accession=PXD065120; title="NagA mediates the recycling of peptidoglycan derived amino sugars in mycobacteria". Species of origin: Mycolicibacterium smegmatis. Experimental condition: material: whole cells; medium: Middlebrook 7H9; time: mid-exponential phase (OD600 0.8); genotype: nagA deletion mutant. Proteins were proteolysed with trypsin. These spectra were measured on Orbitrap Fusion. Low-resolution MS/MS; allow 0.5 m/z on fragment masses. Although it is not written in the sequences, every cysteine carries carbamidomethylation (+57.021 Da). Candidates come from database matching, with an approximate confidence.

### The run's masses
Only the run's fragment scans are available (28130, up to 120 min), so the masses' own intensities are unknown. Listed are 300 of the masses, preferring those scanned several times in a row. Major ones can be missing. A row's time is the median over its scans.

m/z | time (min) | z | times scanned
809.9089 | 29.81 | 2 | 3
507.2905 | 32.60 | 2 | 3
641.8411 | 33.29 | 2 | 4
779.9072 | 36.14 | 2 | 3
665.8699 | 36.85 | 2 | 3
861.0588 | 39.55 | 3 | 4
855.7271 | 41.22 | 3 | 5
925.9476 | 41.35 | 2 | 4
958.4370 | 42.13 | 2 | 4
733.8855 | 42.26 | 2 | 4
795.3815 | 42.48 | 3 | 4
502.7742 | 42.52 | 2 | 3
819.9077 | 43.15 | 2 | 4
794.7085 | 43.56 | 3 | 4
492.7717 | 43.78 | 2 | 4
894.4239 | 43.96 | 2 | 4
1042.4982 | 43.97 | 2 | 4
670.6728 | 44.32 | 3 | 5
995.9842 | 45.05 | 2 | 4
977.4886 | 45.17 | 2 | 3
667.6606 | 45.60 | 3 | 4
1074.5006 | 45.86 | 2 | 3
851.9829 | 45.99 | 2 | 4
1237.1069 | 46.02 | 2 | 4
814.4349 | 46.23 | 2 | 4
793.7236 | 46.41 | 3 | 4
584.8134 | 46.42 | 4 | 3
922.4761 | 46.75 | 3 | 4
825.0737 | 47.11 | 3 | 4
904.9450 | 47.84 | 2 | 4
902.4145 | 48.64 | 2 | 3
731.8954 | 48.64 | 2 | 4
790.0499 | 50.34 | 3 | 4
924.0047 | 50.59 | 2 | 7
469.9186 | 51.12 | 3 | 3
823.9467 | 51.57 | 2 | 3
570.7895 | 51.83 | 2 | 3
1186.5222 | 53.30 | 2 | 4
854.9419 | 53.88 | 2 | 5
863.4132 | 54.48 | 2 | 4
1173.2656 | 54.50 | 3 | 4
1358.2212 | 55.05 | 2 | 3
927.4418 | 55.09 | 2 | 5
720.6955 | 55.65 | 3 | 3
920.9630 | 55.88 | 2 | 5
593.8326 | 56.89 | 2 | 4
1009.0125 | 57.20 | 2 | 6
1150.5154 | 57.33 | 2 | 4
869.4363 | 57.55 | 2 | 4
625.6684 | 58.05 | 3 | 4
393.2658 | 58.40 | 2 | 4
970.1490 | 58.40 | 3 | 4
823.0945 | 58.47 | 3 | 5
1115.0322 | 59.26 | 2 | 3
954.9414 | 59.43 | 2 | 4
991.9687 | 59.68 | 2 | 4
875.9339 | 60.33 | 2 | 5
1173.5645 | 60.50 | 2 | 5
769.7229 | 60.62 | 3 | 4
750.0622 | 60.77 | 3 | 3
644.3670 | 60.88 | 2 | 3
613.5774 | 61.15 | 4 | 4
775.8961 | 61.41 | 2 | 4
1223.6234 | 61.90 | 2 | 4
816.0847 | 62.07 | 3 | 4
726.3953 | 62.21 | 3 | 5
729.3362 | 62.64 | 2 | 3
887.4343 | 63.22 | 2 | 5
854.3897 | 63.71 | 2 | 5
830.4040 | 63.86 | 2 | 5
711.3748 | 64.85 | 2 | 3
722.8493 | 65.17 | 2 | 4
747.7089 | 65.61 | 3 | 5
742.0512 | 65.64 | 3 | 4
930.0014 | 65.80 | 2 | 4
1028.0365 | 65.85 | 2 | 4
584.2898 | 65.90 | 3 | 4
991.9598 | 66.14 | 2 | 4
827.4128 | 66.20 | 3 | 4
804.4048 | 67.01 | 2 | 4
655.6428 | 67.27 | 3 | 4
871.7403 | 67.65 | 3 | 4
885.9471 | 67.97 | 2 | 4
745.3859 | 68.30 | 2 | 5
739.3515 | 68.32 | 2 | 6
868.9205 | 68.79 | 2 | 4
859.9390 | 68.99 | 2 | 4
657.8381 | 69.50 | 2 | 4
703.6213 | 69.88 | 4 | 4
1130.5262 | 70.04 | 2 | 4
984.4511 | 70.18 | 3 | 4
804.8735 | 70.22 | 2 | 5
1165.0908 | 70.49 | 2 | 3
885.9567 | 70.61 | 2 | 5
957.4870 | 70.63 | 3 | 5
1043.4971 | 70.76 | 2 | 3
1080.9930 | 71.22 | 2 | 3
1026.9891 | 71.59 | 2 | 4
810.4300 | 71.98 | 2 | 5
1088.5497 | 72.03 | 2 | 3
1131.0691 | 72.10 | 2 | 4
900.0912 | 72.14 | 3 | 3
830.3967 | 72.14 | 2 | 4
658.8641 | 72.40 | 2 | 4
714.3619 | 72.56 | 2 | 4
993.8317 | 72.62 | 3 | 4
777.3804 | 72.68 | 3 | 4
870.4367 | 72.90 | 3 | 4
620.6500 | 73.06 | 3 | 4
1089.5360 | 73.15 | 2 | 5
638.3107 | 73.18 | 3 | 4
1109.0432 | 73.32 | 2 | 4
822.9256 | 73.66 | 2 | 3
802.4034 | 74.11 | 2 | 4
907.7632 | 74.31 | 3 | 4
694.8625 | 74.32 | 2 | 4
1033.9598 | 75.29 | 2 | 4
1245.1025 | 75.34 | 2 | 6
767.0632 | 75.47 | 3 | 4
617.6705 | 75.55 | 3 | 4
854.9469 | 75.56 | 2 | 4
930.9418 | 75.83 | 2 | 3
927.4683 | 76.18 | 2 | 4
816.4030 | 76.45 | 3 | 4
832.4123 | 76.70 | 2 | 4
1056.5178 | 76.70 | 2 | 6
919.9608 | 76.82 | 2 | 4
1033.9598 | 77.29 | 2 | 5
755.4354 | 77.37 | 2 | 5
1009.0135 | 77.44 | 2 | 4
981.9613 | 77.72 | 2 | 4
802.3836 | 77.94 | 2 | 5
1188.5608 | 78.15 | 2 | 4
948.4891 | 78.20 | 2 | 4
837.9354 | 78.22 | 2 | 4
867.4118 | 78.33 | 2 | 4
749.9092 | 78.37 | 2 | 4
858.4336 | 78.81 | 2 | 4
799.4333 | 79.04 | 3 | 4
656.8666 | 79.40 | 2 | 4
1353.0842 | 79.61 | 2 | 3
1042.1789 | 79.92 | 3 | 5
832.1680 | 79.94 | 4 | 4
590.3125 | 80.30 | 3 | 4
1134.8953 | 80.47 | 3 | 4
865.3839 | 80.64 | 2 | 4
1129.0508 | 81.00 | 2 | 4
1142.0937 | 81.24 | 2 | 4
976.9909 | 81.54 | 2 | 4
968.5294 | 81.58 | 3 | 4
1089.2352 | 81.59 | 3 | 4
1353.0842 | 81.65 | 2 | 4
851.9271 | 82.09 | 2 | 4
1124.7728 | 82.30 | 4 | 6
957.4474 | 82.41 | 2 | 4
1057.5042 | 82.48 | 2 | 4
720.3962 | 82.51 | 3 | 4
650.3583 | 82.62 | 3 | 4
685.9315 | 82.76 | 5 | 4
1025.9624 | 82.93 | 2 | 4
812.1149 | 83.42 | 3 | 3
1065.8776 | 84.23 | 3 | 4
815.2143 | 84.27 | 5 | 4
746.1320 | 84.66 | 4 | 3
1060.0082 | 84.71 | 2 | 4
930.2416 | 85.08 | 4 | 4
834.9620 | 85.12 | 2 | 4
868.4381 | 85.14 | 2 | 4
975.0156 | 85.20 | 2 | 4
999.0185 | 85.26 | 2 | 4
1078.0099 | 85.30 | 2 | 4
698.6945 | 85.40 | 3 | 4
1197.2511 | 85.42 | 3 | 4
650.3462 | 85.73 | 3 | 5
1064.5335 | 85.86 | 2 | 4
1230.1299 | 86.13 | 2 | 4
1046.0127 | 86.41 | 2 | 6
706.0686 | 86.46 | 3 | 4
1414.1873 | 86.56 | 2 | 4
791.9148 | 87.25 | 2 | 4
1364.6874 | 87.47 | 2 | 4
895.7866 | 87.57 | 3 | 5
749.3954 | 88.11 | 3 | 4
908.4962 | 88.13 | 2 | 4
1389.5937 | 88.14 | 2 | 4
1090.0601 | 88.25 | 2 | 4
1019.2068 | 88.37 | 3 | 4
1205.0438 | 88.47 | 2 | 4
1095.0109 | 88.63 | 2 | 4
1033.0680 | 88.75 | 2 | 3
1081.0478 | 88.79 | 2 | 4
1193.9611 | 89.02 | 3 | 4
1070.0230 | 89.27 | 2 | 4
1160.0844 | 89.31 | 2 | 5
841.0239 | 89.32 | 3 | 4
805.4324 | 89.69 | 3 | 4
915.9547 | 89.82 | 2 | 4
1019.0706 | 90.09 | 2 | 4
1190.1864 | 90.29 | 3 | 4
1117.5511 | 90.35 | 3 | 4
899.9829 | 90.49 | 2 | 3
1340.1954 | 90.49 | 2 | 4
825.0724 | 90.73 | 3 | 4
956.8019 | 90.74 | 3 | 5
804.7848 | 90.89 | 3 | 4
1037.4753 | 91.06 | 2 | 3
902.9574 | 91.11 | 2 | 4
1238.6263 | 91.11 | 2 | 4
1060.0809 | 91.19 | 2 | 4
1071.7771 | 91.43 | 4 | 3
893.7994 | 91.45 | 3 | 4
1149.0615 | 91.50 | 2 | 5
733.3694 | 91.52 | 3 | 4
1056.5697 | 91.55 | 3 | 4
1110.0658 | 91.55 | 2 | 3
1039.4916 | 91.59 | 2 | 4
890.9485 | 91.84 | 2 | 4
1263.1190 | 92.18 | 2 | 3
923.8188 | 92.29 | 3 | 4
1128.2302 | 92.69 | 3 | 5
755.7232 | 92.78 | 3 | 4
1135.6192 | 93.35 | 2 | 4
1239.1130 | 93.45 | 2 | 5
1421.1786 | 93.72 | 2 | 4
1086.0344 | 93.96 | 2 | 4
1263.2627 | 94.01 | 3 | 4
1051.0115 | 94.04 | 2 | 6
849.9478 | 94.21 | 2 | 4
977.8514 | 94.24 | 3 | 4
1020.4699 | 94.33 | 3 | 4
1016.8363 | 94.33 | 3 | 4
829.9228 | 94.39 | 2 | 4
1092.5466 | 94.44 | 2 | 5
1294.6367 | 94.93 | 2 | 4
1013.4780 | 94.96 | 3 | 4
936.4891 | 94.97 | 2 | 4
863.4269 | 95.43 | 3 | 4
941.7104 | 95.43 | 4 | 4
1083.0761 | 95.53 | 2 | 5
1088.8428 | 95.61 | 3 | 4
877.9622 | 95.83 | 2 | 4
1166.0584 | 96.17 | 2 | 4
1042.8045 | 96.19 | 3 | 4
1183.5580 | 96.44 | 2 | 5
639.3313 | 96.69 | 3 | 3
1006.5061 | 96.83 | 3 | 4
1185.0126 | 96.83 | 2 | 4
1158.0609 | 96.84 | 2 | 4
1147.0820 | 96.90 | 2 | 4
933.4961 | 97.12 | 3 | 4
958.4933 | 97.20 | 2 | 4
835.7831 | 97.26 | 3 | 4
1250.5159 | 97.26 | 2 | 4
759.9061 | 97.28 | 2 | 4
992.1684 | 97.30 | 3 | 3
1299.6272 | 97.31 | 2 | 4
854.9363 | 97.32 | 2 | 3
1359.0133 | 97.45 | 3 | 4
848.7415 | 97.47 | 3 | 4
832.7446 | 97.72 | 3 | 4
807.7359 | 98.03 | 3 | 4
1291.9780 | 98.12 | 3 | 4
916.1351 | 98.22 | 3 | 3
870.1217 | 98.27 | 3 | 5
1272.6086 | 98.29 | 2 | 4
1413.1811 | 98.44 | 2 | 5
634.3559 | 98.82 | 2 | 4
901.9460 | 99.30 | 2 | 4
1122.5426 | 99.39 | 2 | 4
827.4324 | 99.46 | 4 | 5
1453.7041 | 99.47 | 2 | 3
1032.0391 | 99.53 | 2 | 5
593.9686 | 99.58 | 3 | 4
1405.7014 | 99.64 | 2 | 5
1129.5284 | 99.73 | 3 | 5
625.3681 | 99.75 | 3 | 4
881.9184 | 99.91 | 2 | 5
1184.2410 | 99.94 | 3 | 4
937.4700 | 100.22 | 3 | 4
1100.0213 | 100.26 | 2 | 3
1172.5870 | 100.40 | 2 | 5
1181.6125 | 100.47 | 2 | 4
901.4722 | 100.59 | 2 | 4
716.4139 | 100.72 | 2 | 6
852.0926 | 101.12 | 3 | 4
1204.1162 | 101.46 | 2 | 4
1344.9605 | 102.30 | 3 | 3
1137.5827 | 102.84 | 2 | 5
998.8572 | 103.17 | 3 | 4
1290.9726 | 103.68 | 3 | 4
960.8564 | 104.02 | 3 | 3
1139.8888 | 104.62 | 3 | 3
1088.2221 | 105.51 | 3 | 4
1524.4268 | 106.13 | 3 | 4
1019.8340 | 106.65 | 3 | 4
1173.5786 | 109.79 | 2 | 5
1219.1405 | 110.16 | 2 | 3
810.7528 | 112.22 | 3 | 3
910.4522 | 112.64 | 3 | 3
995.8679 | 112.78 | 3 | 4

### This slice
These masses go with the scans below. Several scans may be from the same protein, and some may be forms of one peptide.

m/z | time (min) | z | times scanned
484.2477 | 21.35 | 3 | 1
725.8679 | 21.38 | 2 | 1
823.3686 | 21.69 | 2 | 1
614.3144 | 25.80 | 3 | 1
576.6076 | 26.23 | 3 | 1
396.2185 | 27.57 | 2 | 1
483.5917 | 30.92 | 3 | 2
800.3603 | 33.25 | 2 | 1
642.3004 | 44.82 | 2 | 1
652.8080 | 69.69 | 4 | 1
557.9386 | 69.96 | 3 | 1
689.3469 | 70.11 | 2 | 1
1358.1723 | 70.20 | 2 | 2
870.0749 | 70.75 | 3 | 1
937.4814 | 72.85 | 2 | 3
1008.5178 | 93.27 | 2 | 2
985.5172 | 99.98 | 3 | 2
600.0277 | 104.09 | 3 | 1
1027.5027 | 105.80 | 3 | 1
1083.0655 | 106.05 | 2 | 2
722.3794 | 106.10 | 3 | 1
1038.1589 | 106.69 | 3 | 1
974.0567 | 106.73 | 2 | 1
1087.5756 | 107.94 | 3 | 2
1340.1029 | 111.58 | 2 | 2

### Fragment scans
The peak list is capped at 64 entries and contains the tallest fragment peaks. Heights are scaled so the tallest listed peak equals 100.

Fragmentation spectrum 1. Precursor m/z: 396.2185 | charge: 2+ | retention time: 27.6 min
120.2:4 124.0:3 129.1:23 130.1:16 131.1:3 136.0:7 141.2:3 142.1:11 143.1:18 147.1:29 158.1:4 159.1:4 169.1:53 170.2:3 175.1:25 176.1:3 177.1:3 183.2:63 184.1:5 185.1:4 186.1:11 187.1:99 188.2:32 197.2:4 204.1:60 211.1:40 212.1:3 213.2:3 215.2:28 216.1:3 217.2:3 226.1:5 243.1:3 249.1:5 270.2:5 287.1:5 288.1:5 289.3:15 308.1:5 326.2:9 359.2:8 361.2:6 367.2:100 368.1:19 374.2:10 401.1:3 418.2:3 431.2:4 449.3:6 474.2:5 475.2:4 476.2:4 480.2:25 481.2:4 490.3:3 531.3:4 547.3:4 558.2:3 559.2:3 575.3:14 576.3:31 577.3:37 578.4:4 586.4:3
Matched peaks:
mz,ion
147.1,y1 +K
204.1,y2 +G
367.2,y3 +Y
480.2,y4 +I
577.3,y5 +P
289.3,y5^2
215.2,b2 +VD
129.1,y1-H2O
186.1,y2-H2O
197.2,b2-H2O
187.1,a2
136.0,Y immonium
368.1,y3 13C
481.2,y4 13C
578.4,y5 13C
Candidates:
* VDPIYGK, 99%

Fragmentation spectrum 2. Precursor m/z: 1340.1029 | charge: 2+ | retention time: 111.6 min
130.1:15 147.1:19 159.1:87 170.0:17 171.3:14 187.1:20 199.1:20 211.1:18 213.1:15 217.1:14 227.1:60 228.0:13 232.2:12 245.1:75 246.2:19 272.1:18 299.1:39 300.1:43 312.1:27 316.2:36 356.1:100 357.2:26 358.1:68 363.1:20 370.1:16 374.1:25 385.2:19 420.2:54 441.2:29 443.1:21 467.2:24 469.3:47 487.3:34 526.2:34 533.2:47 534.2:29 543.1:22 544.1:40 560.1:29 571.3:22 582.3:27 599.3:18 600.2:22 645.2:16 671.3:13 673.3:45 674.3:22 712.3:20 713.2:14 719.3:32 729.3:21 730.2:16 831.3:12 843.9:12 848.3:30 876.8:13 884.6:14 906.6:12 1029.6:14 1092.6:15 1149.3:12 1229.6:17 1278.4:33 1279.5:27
Matched peaks:
mz,ion
147.1,y1 +K
363.1,y3 +TD
420.2,y4 +G
533.2,y5 +L
719.3,y6 +W
848.3,y7 +E
1092.6,y9 +ED
1278.4,y11 +GE
245.1,b2 +ED
358.1,b3 +I
544.1,b4 +W
673.3,b5 +E
130.1,y1-NH3
831.3,y7-NH3
227.1,b2-H2O
526.2,b4-H2O
217.1,a2
645.2,a5
159.1,W immonium
674.3,b5 13C
1279.5,y11 13C
Candidates:
* EDIWEPEEILFGEEDEWLGTDK, 99%

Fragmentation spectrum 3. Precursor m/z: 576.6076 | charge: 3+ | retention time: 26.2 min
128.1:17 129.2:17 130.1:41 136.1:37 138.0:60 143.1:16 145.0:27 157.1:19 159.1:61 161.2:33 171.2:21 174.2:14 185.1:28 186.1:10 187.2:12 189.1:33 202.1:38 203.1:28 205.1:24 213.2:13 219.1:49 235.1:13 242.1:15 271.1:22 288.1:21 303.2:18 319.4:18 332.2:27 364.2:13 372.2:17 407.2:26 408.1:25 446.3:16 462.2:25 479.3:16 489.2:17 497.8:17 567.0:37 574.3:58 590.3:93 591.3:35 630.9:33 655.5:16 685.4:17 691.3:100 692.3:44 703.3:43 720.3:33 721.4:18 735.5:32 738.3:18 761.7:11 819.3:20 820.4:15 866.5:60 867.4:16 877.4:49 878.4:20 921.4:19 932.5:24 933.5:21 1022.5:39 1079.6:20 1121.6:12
Matched peaks:
mz,ion
303.2,y2 +RK
574.3,y5 +GVD
703.3,y6 +E
866.5,y7 +Y
1079.6,y9 +NV
655.5,y11^2 +TE
189.1,b2 +TS
685.4,y6-H2O
161.2,a2
136.1,Y immonium
867.4,y7 13C
Candidates:
* TSETTENVYEGVDRK, 99%

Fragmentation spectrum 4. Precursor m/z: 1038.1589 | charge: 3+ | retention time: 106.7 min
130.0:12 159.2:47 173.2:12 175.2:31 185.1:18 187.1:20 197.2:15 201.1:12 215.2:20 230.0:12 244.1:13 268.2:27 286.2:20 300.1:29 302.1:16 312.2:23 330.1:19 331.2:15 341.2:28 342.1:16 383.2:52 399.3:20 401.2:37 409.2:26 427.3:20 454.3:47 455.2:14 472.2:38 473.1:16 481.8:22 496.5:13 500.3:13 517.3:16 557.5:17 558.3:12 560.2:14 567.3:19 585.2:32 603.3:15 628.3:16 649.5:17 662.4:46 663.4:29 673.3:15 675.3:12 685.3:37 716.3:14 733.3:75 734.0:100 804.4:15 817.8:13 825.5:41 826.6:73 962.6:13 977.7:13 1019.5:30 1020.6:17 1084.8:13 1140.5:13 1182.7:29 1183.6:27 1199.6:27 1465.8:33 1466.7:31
Matched peaks:
mz,ion
175.2,y1 +R
662.4,y6
825.5,y7 +Y
962.6,y8 +H
481.8,y8^2
1019.5,y9 +G
1182.7,y10 +Y
649.5,y11^2 +D
1465.8,y13 +PA
733.3,y13^2
826.6,y14^2 +W
1084.8,y18^2
187.1,b2 +AD
300.1,b3 +L
401.2,b4 +T
201.1,b4^2
472.2,b5 +A
585.2,b6 +L
716.3,b7 +M
409.2,b8^2 +T
383.2,b4-H2O
454.3,b5-H2O
567.3,b6-H2O
159.2,W immonium
455.2,b5-H2O 13C
473.1,b5 13C
1020.6,y9 13C
1183.6,y10 13C
1466.7,y13 13C
Candidates:
* ADLTALMTQSQDWWPADYGHYGGLFIR, 99%

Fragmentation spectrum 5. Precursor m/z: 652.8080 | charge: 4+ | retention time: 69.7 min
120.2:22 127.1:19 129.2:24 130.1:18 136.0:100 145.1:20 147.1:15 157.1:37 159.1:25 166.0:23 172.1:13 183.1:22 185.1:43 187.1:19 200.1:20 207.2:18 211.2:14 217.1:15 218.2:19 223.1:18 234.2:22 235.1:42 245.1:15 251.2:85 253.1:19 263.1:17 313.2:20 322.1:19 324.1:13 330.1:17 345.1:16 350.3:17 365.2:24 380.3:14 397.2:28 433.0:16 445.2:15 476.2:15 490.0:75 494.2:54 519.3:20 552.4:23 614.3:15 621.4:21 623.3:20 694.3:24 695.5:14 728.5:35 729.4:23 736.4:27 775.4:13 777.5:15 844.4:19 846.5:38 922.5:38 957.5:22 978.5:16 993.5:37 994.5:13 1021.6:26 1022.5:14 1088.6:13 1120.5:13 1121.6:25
Matched peaks:
mz,ion
147.1,y1 +K
218.2,y2 +A
365.2,y3 +F
183.1,y3^2
494.2,y4 +E
694.3,y6 +AE
251.2,b2 +LH
433.0,b8^2
978.5,b9 +N
490.0,b9^2
993.5,b18^2
129.2,y1-H2O
200.1,y2-H2O
476.2,y4-H2O
330.1,b3-H2O
846.5,b8-H2O
614.3,b12-H2O^2
736.4,b14-H2O^2
223.1,a2
623.3,y5 or b12^2
120.2,F immonium
136.0,Y immonium
Candidates:
* LHPHPPQGNPLGEDFDYAEEFAK, 90%

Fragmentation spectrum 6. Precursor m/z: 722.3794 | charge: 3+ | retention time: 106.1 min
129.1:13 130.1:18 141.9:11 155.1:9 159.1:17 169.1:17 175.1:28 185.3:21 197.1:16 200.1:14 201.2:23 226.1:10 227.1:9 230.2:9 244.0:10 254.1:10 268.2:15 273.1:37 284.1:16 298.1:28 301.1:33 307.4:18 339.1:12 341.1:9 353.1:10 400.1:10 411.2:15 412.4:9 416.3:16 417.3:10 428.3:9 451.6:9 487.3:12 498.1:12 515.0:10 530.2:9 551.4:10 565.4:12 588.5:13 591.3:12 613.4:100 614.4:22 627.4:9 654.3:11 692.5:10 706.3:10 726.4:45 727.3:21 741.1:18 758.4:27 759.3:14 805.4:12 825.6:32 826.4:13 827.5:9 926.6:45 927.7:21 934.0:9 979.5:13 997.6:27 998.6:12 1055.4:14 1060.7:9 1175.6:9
Matched peaks:
mz,ion
175.1,y1 +R
613.4,y5
307.4,y5^2
726.4,y6 +L
825.6,y7 +V
926.6,y8 +T
997.6,y9 +A
301.1,b2 +NW
416.3,b3 +D
758.4,b6 +VNE
1055.4,b9 +PAE
284.1,b2-NH3
273.1,a2
159.1,W immonium
614.4,y5 13C
727.3,y6 13C
759.3,b6 13C
826.4,y7 13C
927.7,y8 13C
998.6,y9 13C
Candidates:
* NWDVNEPAELATVLPVLER, 99%

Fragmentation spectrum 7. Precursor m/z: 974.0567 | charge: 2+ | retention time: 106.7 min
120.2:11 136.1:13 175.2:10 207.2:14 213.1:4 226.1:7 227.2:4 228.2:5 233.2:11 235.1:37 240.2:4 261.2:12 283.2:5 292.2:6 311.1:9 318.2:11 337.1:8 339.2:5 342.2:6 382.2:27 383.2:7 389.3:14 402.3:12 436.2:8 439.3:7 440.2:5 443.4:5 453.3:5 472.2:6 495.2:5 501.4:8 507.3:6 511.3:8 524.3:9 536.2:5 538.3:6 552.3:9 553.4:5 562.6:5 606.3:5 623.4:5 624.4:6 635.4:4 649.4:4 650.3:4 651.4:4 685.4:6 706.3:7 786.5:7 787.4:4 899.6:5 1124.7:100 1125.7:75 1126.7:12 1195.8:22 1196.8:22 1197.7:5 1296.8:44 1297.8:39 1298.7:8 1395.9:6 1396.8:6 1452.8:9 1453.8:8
Matched peaks:
mz,ion
175.2,y1 +R
402.3,y4 +GGL
501.4,y5 +V
685.4,y7 +AL
786.5,y8 +T
899.6,y9 +L
1124.7,y11 +PQ
1195.8,y12 +A
1296.8,y13 +T
1395.9,y14 +V
1452.8,y15 +G
235.1,b2 +AY
382.2,b3 +F
495.2,b4 +L
552.3,b5 +G
651.4,b6 +V
207.2,a2
524.3,a5
623.4,a6
120.2,F immonium
136.1,Y immonium
383.2,b3 13C
1125.7,y11 13C
1297.8,y13 13C
1396.8,y14 13C
1453.8,y15 13C
Candidates:
* AYFLGVTAPQLTALVGGLR, 99%

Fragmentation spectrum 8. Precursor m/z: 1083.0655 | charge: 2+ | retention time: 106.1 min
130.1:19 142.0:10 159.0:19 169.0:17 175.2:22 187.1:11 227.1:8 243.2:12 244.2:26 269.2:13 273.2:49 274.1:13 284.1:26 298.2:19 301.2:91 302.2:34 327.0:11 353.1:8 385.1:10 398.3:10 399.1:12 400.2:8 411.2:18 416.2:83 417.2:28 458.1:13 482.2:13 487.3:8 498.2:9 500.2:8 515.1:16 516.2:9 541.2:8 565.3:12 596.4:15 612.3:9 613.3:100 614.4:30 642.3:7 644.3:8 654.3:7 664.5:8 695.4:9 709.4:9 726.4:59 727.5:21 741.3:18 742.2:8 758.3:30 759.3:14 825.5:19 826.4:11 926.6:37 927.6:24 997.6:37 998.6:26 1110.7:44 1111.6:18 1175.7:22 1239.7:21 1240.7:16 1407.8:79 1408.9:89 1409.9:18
Same neutral mass as scan 6, in a different charge state and at about the same time. Recurring here: that scan's b3, b6, y1, y5, y6, y7, y8 and y9.
Matched peaks:
mz,ion
175.2,y1 +R
613.3,y5
726.4,y6 +L
825.5,y7 +V
926.6,y8 +T
997.6,y9 +A
1110.7,y10 +L
1407.8,y13 +PAE
301.2,b2 +NW
416.2,b3 +D
515.1,b4 +V
758.3,b6 +NE
596.4,y5-NH3
709.4,y6-NH3
284.1,b2-NH3
398.3,b3-H2O
399.1,b3-NH3
498.2,b4-NH3
612.3,b5-NH3
741.3,b6-NH3
273.2,a2
487.3,a4
1239.7,y11 or b11
159.0,W immonium
614.4,y5 13C
727.5,y6 13C
742.2,b6-NH3 13C
759.3,b6 13C
826.4,y7 13C
927.6,y8 13C
998.6,y9 13C
1111.6,y10 13C
Candidates:
* NWDVNEPAELATVLPVLER, 99%

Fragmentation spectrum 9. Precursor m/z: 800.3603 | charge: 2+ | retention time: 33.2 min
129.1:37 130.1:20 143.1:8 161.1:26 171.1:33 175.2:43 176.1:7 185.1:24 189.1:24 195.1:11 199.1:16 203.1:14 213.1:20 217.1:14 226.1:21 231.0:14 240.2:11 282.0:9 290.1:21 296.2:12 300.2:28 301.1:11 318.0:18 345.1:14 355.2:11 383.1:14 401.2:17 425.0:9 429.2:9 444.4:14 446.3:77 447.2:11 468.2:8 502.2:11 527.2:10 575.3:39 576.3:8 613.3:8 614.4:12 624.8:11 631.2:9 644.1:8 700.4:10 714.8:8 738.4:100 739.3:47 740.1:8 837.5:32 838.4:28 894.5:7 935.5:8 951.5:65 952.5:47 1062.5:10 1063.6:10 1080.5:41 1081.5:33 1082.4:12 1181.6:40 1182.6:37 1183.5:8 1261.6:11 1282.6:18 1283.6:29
Against scan 3, the neutral mass is about 128.09 Da lighter. Recurring here: that scan's b2. Shifted by that mass: scan 3's y2 to 175.2 (y1 here), y5 to 446.3 (y4 here), y6 to 575.3 (y5 here), y7 to 738.4 (y6 here), y9 to 951.5 (y8 here).
Matched peaks:
mz,ion
175.2,y1 +R
446.3,y4 +GVD
575.3,y5 +E
738.4,y6 +Y
837.5,y7 +V
951.5,y8 +N
1080.5,y9 +E
1181.6,y10 +T
1282.6,y11 +T
189.1,b2 +TS
318.0,b3 +E
429.2,y4-NH3
171.1,b2-H2O
300.2,b3-H2O
401.2,b4-H2O
502.2,b5-H2O
631.2,b6-H2O
161.1,a2
290.1,y2 or a3
447.2,y4 13C
576.3,y5 13C
739.3,y6 13C
952.5,y8 13C
1081.5,y9 13C
1182.6,y10 13C
Candidates:
* TSETTENVYEGVDR, 99%

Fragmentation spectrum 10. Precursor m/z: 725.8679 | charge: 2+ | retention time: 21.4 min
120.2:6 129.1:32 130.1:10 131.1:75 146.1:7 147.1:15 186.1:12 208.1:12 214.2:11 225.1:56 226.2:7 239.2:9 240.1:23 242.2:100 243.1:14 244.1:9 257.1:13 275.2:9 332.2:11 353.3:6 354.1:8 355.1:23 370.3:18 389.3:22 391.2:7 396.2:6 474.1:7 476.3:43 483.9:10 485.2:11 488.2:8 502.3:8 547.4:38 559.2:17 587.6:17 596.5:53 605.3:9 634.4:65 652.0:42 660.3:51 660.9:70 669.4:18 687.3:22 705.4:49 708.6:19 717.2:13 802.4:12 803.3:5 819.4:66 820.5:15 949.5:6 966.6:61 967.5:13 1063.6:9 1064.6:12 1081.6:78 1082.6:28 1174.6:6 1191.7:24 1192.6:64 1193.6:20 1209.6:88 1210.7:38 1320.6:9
Matched peaks:
mz,ion
147.1,y1 +K
275.2,y2 +K
332.2,y3 +G
389.3,y4 +G
476.3,y5 +S
547.4,y6 +A
634.4,y7 +S
705.4,y8 +A
819.4,y9 +N
966.6,y10 +F
483.9,y10^2
1081.6,y11 +D
1209.6,y12 +Q
605.3,y12^2
669.4,y13^2 +Q
242.2,b2 +IQ
370.3,b3 +Q
485.2,b4 +D
129.1,y1-H2O
687.3,y8-H2O
802.4,y9-NH3
949.5,y10-NH3
1063.6,y11-H2O
1064.6,y11-NH3
1191.7,y12-H2O
1320.6,y13-NH3
225.1,b2-NH3
214.2,a2
717.2,precursor-H2O^2
120.2,F immonium
803.3,y9-NH3 13C
820.5,y9 13C
967.5,y10 13C
1082.6,y11 13C
1210.7,y12 13C
Candidates:
* IQQDFNASASGGKK, 99%

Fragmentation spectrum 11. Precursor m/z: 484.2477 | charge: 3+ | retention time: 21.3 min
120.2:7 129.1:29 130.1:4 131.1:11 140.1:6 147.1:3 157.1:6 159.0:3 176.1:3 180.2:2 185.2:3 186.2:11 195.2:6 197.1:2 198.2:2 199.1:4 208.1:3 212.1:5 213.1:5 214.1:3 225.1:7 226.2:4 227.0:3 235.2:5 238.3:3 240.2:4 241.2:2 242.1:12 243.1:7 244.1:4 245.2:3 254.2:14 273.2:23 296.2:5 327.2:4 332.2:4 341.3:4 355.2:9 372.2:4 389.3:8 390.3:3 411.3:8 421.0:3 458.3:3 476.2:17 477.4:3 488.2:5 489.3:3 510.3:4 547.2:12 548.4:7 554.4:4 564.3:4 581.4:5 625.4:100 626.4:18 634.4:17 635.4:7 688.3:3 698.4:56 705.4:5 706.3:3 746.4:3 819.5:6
The same neutral mass as scan 10, at another charge and at about the same time. The peaks in common include scan 10's y1, y3, y4, y5, y6, y7, y8 and y9.
Matched peaks:
mz,ion
147.1,y1 +K
332.2,y3 +GK
389.3,y4 +G
476.2,y5 +S
547.2,y6 +A
634.4,y7 +S
705.4,y8 +A
819.5,y9 +N
242.1,b2 +IQ
746.4,b6
129.1,y1-H2O
372.2,y4-NH3
225.1,b2-NH3
477.4,y5 13C
635.4,y7 13C
706.3,y8 13C
Candidates:
* IQQDFNASASGGKK, 99%

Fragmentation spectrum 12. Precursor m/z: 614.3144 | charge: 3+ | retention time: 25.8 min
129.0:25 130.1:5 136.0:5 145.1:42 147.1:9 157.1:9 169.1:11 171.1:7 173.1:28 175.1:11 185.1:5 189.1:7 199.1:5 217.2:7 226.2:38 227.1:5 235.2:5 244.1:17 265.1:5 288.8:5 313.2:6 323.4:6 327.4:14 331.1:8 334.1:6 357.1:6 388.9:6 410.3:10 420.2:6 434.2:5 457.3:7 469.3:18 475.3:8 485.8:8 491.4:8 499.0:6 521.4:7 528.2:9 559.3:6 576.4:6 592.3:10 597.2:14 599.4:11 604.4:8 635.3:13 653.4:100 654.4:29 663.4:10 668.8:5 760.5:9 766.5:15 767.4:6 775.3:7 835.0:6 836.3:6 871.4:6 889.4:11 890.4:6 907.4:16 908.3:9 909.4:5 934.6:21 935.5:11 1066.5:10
Matched peaks:
mz,ion
147.1,y1 +K
244.1,y2 +P
469.3,y4 +PK
235.2,y4^2
653.4,y6 +PS
327.4,y6^2
766.5,y7 +I
934.6,y9 +PA
528.2,y15^3
835.0,y16^2 +S
173.1,b2 +TA
907.4,b9
129.0,y1-H2O
226.2,y2-H2O
559.3,b6-H2O
775.3,b8-H2O
889.4,b9-H2O
145.1,a2
420.2,a5
654.4,y6 13C
767.4,y7 13C
908.3,b9 13C
935.5,y9 13C
Candidates:
* TASTSESENPAIPSPKPK, 90%

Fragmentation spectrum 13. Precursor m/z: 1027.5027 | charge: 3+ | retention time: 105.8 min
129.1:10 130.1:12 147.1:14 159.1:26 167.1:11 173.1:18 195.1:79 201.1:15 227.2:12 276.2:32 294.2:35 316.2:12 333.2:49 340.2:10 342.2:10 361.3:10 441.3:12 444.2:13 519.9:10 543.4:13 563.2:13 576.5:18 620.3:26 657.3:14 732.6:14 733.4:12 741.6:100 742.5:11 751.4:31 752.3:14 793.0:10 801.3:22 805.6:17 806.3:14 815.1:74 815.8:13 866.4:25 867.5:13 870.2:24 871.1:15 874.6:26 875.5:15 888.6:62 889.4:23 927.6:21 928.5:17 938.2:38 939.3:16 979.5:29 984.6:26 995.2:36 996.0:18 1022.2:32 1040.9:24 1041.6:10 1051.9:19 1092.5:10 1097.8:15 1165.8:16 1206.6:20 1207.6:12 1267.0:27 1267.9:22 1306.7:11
Matched peaks:
mz,ion
147.1,y1 +K
333.2,y2 +W
563.2,y4 +TE
620.3,y5 +G
751.4,y6 +M
866.4,y7 +D
979.5,y8 +L
1092.5,y9 +L
1206.6,y10 +N
1022.2,y17^2
195.1,b2 +HG
294.2,b3 +V
441.3,b4 +F
657.3,b6 +TD
519.9,b10^2
576.5,b11^2 +L
741.6,b14^2 +TND
815.1,b15^2 +F
888.6,b16^2 +F
938.2,b17^2 +V
995.2,b18^2 +N
1051.9,b19^2 +L
1165.8,b21^2 +LD
129.1,y1-H2O
130.1,y1-NH3
444.2,y3-H2O
276.2,b3-H2O
732.6,b14-H2O^2
167.1,a2 or y2^2
159.1,W immonium
752.3,y6 13C
867.5,y7 13C
1207.6,y10 13C
Candidates:
* HGVFTDRPGALTNDFFVNLLDMGTEWK, 99%

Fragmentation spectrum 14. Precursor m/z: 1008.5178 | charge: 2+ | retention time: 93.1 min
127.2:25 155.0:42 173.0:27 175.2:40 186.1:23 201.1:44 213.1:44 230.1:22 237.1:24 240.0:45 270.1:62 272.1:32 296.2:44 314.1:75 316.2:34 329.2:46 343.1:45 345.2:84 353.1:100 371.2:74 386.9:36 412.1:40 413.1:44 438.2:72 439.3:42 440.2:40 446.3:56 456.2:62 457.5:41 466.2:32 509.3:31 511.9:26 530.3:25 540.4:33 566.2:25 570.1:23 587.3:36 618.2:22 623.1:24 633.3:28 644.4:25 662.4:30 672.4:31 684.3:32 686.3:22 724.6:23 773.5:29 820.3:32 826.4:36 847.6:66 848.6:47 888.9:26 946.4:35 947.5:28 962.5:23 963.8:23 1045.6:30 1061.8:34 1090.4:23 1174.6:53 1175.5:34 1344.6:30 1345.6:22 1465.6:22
Matched peaks:
mz,ion
345.2,y3 +PTK
446.3,y4 +T
847.6,y7 +WTN
946.4,y8 +V
1045.6,y9 +V
1174.6,y10 +E
1344.6,y12 +GL
155.0,b2 +GP
270.1,b3 +D
371.2,b4 +T
672.4,b7 +ITS
230.1,y2-H2O
353.1,b4-H2O
466.2,b5-H2O
127.2,a2
343.1,a4
644.4,y11^2 or a7
1175.5,y10 13C
1345.6,y12 13C
Candidates:
* GPDTITSGLEVVWTNTPTK, 99%

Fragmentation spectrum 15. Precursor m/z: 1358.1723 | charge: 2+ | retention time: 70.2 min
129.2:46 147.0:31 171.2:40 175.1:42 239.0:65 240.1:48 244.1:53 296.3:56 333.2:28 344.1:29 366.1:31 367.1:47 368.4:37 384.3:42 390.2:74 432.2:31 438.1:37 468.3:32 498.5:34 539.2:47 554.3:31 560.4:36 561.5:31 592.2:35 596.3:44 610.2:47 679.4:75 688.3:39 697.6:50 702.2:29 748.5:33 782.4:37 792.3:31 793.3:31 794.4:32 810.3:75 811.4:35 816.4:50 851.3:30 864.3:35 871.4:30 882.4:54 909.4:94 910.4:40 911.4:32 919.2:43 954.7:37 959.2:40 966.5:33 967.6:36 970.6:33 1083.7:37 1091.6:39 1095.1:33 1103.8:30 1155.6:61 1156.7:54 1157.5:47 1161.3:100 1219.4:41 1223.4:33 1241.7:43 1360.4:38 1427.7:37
Matched peaks:
mz,ion
147.0,y1 +K
333.2,y2 +W
390.2,y3 +G
560.4,y5 +GL
688.3,y6 +Q
816.4,y7 +Q
1155.6,y10 +PIE
239.0,b2 +TH
367.1,b4 +GA
539.2,b6 +GD
610.2,b7 +A
810.3,b9 +SL
909.4,b10 +V
966.5,b11 +G
592.2,b7-H2O
792.3,b9-H2O
811.4,b9 13C
910.4,b10 13C
1156.7,y10 13C
Candidates:
* THGAGDASLVGPEPEAAPIEQQGLGWK, 99%

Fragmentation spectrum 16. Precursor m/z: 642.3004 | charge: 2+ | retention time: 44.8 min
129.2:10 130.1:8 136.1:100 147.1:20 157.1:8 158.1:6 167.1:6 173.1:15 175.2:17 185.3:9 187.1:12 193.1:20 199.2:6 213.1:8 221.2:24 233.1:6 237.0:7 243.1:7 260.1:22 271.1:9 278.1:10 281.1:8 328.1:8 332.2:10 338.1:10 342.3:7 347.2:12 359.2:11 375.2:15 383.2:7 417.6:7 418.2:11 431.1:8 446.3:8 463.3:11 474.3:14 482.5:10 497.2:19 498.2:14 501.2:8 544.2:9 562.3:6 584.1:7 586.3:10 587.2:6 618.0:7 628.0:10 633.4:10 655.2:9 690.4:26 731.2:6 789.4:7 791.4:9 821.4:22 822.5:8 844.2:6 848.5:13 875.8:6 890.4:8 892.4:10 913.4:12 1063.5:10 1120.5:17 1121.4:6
Matched peaks:
mz,ion
147.1,y1 +K
359.2,y3 +VL
474.3,y4 +D
690.4,y6 +TD
821.4,y7 +M
892.4,y8 +A
1063.5,y10 +GN
1120.5,y11 +G
221.2,b2 +YG
278.1,b3 +G
463.3,b5 +NA
129.2,y1-H2O
342.3,y3-NH3
375.2,b4-NH3
193.1,a2
260.1,b3-H2O or y2
633.4,precursor-H2O^2
822.5,y7 13C
1121.4,y11 13C
Candidates:
* YGGNAMTDDVLK, 99%

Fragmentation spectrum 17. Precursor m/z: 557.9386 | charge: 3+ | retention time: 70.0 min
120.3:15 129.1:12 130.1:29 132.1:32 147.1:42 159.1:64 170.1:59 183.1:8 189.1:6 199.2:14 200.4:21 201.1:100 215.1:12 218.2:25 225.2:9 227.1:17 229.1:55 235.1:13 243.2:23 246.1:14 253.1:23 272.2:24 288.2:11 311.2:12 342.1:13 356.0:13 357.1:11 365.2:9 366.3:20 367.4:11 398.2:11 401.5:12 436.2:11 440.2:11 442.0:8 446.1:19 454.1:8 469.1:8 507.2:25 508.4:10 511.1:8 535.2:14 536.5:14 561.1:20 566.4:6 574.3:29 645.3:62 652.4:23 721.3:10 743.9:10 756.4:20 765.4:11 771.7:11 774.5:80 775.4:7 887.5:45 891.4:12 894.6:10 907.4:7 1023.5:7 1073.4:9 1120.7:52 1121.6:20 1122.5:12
Matched peaks:
mz,ion
147.1,y1 +K
218.2,y2 +A
365.2,y3 +F
436.2,y4 +A
652.4,y6 +SE
765.4,y7 +L
894.6,y8 +E
1023.5,y9 +E
1120.7,y10 +P
561.1,y10^2
907.4,b7
454.1,b7^2
511.1,b8^2 +L
129.1,y1-H2O
130.1,y1-NH3
201.1,y2-NH3
645.3,b11-H2O^2
272.2,a2
120.3,F immonium
159.1,W immonium
1121.6,y10 13C
Candidates:
* WLDHPEELSEAFAK, 99%

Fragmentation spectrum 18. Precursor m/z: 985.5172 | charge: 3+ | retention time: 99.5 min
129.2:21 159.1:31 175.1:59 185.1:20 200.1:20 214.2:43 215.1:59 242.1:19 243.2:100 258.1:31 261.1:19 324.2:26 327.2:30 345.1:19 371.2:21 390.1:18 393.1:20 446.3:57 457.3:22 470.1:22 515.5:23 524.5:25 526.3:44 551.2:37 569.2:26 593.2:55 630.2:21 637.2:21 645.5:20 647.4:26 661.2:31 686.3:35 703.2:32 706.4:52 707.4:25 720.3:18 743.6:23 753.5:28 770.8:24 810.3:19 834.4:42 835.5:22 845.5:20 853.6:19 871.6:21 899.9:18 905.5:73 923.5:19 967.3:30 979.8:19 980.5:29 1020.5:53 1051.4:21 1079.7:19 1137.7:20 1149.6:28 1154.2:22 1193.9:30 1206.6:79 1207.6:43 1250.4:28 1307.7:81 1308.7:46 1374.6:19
Matched peaks:
mz,ion
175.1,y1 +R
345.1,y3 +AV
446.3,y4 +T
593.2,y5 +F
706.4,y6 +L
834.4,y7 +Q
905.5,y8 +A
1020.5,y9 +D
1149.6,y10 +E
1206.6,y11 +G
1307.7,y12 +T
1193.9,y23^2
1250.4,y24^2 +L
243.2,b2 +EL
569.2,b5 +VNL
327.2,y3-H2O
324.2,b3-H2O
215.1,a2
979.8,precursor-H2O^3
707.4,y6 13C
835.5,y7 13C
1207.6,y11 13C
1308.7,y12 13C
Candidates:
* ELVNLINAHGPYAVGVTGEDAQLFTAVR, 99%

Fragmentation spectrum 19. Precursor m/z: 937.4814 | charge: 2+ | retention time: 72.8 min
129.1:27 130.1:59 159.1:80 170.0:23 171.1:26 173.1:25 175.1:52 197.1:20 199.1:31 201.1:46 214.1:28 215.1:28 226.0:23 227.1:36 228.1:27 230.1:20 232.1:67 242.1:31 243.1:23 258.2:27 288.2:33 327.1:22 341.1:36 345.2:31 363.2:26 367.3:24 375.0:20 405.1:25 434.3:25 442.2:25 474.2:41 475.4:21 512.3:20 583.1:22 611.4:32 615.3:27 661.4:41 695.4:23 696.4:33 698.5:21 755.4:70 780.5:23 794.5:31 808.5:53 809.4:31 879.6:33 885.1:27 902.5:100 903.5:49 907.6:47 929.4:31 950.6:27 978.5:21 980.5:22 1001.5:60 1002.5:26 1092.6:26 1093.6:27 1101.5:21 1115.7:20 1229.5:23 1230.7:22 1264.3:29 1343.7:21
Matched peaks:
mz,ion
175.1,y1 +R
474.2,y4 +SVL
611.4,y5 +H
698.5,y6 +S
755.4,y7 +G
902.5,y8 +F
1001.5,y9 +V
615.3,y11^2 +DL
1343.7,y12 +N
341.1,b3-H2O
442.2,b4-H2O
1101.5,b10-H2O
288.2,y2 or b2
929.4,precursor-NH3^2
903.5,y8 13C
1002.5,y9 13C
Candidates:
* WTATANDLVFGSHSVLR, 99%

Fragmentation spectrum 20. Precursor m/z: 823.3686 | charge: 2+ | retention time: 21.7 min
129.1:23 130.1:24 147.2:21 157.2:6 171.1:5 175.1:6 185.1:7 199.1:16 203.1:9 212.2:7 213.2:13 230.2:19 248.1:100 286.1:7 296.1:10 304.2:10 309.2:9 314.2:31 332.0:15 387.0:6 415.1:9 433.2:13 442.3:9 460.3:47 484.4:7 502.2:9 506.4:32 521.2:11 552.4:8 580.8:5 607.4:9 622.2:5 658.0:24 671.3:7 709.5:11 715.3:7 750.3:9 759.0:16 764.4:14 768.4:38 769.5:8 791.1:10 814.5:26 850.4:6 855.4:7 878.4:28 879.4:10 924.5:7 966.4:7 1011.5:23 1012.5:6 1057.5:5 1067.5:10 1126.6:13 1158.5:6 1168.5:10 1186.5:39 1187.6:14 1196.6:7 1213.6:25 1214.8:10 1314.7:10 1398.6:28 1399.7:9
Matched peaks:
mz,ion
147.2,y1 +K
248.1,y2 +T
460.3,y4 +PD
671.3,y6 +PN
768.4,y7 +P
924.5,y8 +R
1011.5,y9 +S
506.4,y9^2
1126.6,y10 +D
1213.6,y11 +S
1314.7,y12 +T
658.0,y12^2
715.3,y13^2 +D
759.0,y14^2 +S
130.1,b1 +(+42.01)-S
332.0,b3 +SD
433.2,b4 +T
878.4,b8
1186.5,b11 +PPN
1398.6,b13 +PD
129.1,y1-H2O
230.2,y2-H2O
442.3,y4-H2O
1196.6,y11-NH3
199.1,b2-H2O
314.2,b3-H2O
415.1,b4-H2O
502.2,b5-H2O
1168.5,b11-H2O
304.2,a3
850.4,a8
1158.5,a11
607.4,y11^2 or a6
814.5,precursor-H2O^2
769.5,y7 13C
879.4,b8 13C
1012.5,y9 13C
1187.6,b11 13C
1214.8,y11 13C
1399.7,b13 13C
Candidates:
* (+42.01)-SSDTSDSRPPNPDTK, 99%

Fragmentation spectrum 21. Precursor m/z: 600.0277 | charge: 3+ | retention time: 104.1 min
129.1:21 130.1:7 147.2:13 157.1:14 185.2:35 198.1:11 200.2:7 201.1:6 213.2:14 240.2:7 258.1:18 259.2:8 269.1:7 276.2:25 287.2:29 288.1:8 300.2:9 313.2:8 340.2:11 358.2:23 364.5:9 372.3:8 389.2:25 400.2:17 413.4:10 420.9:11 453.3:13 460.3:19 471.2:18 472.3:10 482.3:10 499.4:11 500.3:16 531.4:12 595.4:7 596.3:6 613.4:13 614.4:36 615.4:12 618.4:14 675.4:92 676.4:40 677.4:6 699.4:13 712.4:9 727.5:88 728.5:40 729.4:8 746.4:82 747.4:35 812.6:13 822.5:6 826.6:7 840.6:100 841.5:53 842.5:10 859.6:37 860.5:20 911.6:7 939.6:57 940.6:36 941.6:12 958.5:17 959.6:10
Matched peaks:
mz,ion
147.2,y1 +K
276.2,y2 +E
389.2,y3 +I
460.3,y4 +A
531.4,y5 +A
618.4,y6 +S
675.4,y7 +G
746.4,y8 +A
859.6,y9 +L
958.5,y10 +V
499.4,b5
614.4,b6 +D
727.5,b7 +L
364.5,b7^2
840.6,b8 +I
420.9,b8^2
939.6,b9 +V
129.1,y1-H2O
258.1,y2-H2O
372.3,y3-NH3
482.3,b5-NH3
822.5,b8-H2O
200.2,a2
287.2,a3
699.4,a7
812.6,a8
615.4,b6 13C
676.4,y7 13C
728.5,b7 13C
747.4,y8 13C
841.5,b8 13C
860.5,y9 13C
940.6,b9 13C
959.6,y10 13C
Candidates:
* KVSLADLIVLAGSAAIEK, 99%

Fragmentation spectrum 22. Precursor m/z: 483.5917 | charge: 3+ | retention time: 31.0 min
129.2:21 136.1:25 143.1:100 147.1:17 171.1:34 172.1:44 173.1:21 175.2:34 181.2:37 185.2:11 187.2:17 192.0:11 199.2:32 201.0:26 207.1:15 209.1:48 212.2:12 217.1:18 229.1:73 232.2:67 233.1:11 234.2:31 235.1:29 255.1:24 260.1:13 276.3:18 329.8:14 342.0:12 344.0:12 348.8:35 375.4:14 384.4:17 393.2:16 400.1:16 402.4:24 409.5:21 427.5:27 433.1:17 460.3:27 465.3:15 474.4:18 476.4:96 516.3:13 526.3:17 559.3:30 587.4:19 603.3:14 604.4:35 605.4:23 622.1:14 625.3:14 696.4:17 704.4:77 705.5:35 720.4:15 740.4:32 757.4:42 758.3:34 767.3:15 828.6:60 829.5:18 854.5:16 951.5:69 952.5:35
Matched peaks:
mz,ion
175.2,y1 +R
232.2,y2 +G
460.3,y4 +ID
559.3,y5 +V
696.4,y6 +H
348.8,y6^2
767.3,y7 +A
384.4,y7^2
854.5,y8 +S
951.5,y9 +P
476.4,y9^2
526.3,y10^2 +V
171.1,b2 +AV
375.4,y7-H2O^2
143.1,a2
342.0,b4 or b8^2
952.5,y9 13C
Candidates:
* AVNGGVPSAHVIDGR, 99%

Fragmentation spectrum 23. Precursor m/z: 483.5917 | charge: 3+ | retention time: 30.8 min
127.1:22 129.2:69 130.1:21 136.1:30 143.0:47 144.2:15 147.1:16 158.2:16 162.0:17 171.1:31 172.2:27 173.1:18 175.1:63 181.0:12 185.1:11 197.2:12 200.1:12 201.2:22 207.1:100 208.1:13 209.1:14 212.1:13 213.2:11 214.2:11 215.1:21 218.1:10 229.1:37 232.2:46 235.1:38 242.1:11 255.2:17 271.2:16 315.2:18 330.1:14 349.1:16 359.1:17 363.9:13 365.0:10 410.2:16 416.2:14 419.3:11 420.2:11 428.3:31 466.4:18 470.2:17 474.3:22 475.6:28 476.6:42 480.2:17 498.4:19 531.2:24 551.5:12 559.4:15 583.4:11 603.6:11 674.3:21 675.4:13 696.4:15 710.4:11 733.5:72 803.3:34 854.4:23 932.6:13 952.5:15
The same precursor as scan 22 and at about the same time. Shared peaks include scan 22's b2, y1, y2, y5, y6, y8 and y9^2.
Matched peaks:
mz,ion
175.1,y1 +R
232.2,y2 +G
559.4,y5 +VID
696.4,y6 +H
854.4,y8 +SA
476.6,y9^2 +P
171.1,b2 +AV
215.1,y2-NH3
470.2,a6
143.0,a2 or b3^2
Candidates:
* AVNGGVPSAHVIDGR, 99%

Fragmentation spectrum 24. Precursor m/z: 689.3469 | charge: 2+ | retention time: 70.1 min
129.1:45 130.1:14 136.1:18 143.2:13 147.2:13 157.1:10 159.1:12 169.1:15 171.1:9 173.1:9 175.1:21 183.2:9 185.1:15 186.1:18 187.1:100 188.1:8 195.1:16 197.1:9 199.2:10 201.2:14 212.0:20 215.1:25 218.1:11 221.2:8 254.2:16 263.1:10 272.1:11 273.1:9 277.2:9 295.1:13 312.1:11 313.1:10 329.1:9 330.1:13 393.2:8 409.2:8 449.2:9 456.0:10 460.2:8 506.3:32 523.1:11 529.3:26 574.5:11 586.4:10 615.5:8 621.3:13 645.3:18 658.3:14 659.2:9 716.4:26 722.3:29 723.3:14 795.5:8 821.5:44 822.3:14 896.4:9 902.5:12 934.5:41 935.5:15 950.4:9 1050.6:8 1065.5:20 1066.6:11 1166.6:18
Matched peaks:
mz,ion
175.1,y1 +R
393.2,y3 +SM
506.3,y4 +I
621.3,y5 +D
722.3,y6 +T
821.5,y7 +V
934.5,y8 +L
1065.5,y9 +M
1166.6,y10 +T
212.0,b2 +NP
313.1,b3 +T
157.1,y1-H2O
195.1,b2-NH3
295.1,b3-H2O
529.3,a5
723.3,y6 13C
822.3,y7 13C
935.5,y8 13C
1066.6,y9 13C
Candidates:
* NPTMLVTDISMR, 99%

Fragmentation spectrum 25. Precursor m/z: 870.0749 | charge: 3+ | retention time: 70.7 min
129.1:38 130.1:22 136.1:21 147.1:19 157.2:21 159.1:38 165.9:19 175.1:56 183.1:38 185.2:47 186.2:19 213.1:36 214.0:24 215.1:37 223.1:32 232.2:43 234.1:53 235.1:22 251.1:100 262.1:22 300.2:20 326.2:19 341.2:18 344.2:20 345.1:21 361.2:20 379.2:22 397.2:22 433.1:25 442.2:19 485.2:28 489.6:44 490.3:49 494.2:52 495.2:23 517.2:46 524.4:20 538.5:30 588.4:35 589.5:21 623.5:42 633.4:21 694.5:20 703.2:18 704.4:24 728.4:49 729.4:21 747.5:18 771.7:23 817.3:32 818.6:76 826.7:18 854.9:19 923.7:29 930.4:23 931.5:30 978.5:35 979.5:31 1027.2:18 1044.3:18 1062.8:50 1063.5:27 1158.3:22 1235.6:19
Same neutral mass as scan 5, at another charge. Recurring here: scan 5's b2, b8^2, b9, b9^2, y1, y3^2, y4 and y6.
Matched peaks:
mz,ion
147.1,y1 +K
183.1,y3^2 +FA
494.2,y4 +E
694.5,y6 +AE
1062.8,y19^2
251.1,b2 +LH
175.1,b3^2 +P
485.2,b4 +H
433.1,b8^2
978.5,b9 +N
489.6,b9^2
538.5,b10^2 +P
397.2,b11^3 +L
129.1,y1-H2O
223.1,a2
623.5,b12^2 or y5
136.1,Y immonium
495.2,y4 13C
Candidates:
* LHPHPPQGNPLGEDFDYAEEFAK, 99%

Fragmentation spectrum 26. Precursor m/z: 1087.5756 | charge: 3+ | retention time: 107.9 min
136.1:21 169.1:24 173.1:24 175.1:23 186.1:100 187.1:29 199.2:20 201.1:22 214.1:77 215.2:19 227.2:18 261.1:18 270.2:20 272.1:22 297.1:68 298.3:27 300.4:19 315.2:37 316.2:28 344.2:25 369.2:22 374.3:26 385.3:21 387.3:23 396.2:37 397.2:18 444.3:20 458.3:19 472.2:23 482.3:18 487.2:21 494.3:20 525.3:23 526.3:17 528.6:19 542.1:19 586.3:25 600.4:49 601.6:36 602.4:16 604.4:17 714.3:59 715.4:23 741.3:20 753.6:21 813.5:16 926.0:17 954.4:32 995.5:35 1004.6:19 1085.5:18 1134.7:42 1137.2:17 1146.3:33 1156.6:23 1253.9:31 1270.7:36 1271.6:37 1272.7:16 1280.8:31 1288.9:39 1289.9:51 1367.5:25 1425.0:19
Matched peaks:
mz,ion
175.1,y1 +R
374.3,y4 +AAG
487.2,y5 +I
600.4,y6 +L
715.4,y7 +D
1156.6,y12
1270.7,y13 +N
954.4,y19^2
1288.9,y26^2
214.1,b2 +NV
315.2,b3 +T
586.3,b6 +VDG
1085.5,b11
813.5,b17^2
297.1,b3-H2O
396.2,b4-H2O
186.1,a2
Candidates:
* NVTVDGVATDIGLVGDVEHVNAGSLLDLIAAGR, 90%

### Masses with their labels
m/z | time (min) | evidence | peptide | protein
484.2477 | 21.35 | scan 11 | IQQDFNASASGGKK | katG2
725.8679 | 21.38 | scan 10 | IQQDFNASASGGKK | katG2
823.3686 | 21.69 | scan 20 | (+42.01)-SSDTSDSRPPNPDTK | katG2
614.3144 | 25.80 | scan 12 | TASTSESENPAIPSPKPK | katG2
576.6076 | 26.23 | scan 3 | TSETTENVYEGVDRK | katG2
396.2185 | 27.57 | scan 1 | VDPIYGK | katG2
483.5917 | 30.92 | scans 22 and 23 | AVNGGVPSAHVIDGR | argB
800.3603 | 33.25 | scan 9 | TSETTENVYEGVDR | katG2
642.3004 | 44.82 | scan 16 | YGGNAMTDDVLK | argB
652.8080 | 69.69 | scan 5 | LHPHPPQGNPLGEDFDYAEEFAK | katG2
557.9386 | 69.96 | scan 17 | WLDHPEELSEAFAK | katG2
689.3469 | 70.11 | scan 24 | NPTMLVTDISMR | katG2
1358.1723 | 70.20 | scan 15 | THGAGDASLVGPEPEAAPIEQQGLGWK | katG2
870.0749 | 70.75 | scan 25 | LHPHPPQGNPLGEDFDYAEEFAK | katG2
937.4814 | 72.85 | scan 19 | WTATANDLVFGSHSVLR | katG2
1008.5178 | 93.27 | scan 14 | GPDTITSGLEVVWTNTPTK | katG2
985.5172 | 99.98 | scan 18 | ELVNLINAHGPYAVGVTGEDAQLFTAVR | argB
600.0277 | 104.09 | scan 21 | KVSLADLIVLAGSAAIEK | katG2
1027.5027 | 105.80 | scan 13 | HGVFTDRPGALTNDFFVNLLDMGTEWK | katG2
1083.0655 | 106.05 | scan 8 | NWDVNEPAELATVLPVLER | katG2
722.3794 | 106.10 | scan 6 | NWDVNEPAELATVLPVLER | katG2
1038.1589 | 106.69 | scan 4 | ADLTALMTQSQDWWPADYGHYGGLFIR | katG2
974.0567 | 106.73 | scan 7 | AYFLGVTAPQLTALVGGLR | katG2
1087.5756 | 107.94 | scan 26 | NVTVDGVATDIGLVGDVEHVNAGSLLDLIAAGR | argB
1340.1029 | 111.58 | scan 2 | EDIWEPEEILFGEEDEWLGTDK | katG2

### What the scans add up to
- Scans 1, 2, 3, 4, 5, 6, 7, 8, 9, 10, 11, 12, 13, 14, 15, 17, 19, 20, 21, 24 and 25: 18 peptides of Catalase-peroxidase 2 (katG2, A0QXX7). These scans cover residues 2-34, 54-76, 84-110, 194-215, 284-310, 318-336, 383-401, 406-419, 512-561, 621-639, 650-691 and 697-713 of its 748 residues.
- Scans 16, 18, 22, 23 and 26: 4 peptides of Acetylglutamate kinase (argB, A0QYT0). These scans cover residues 34-45, 111-138, 140-172 and 257-271 of its 293 residues.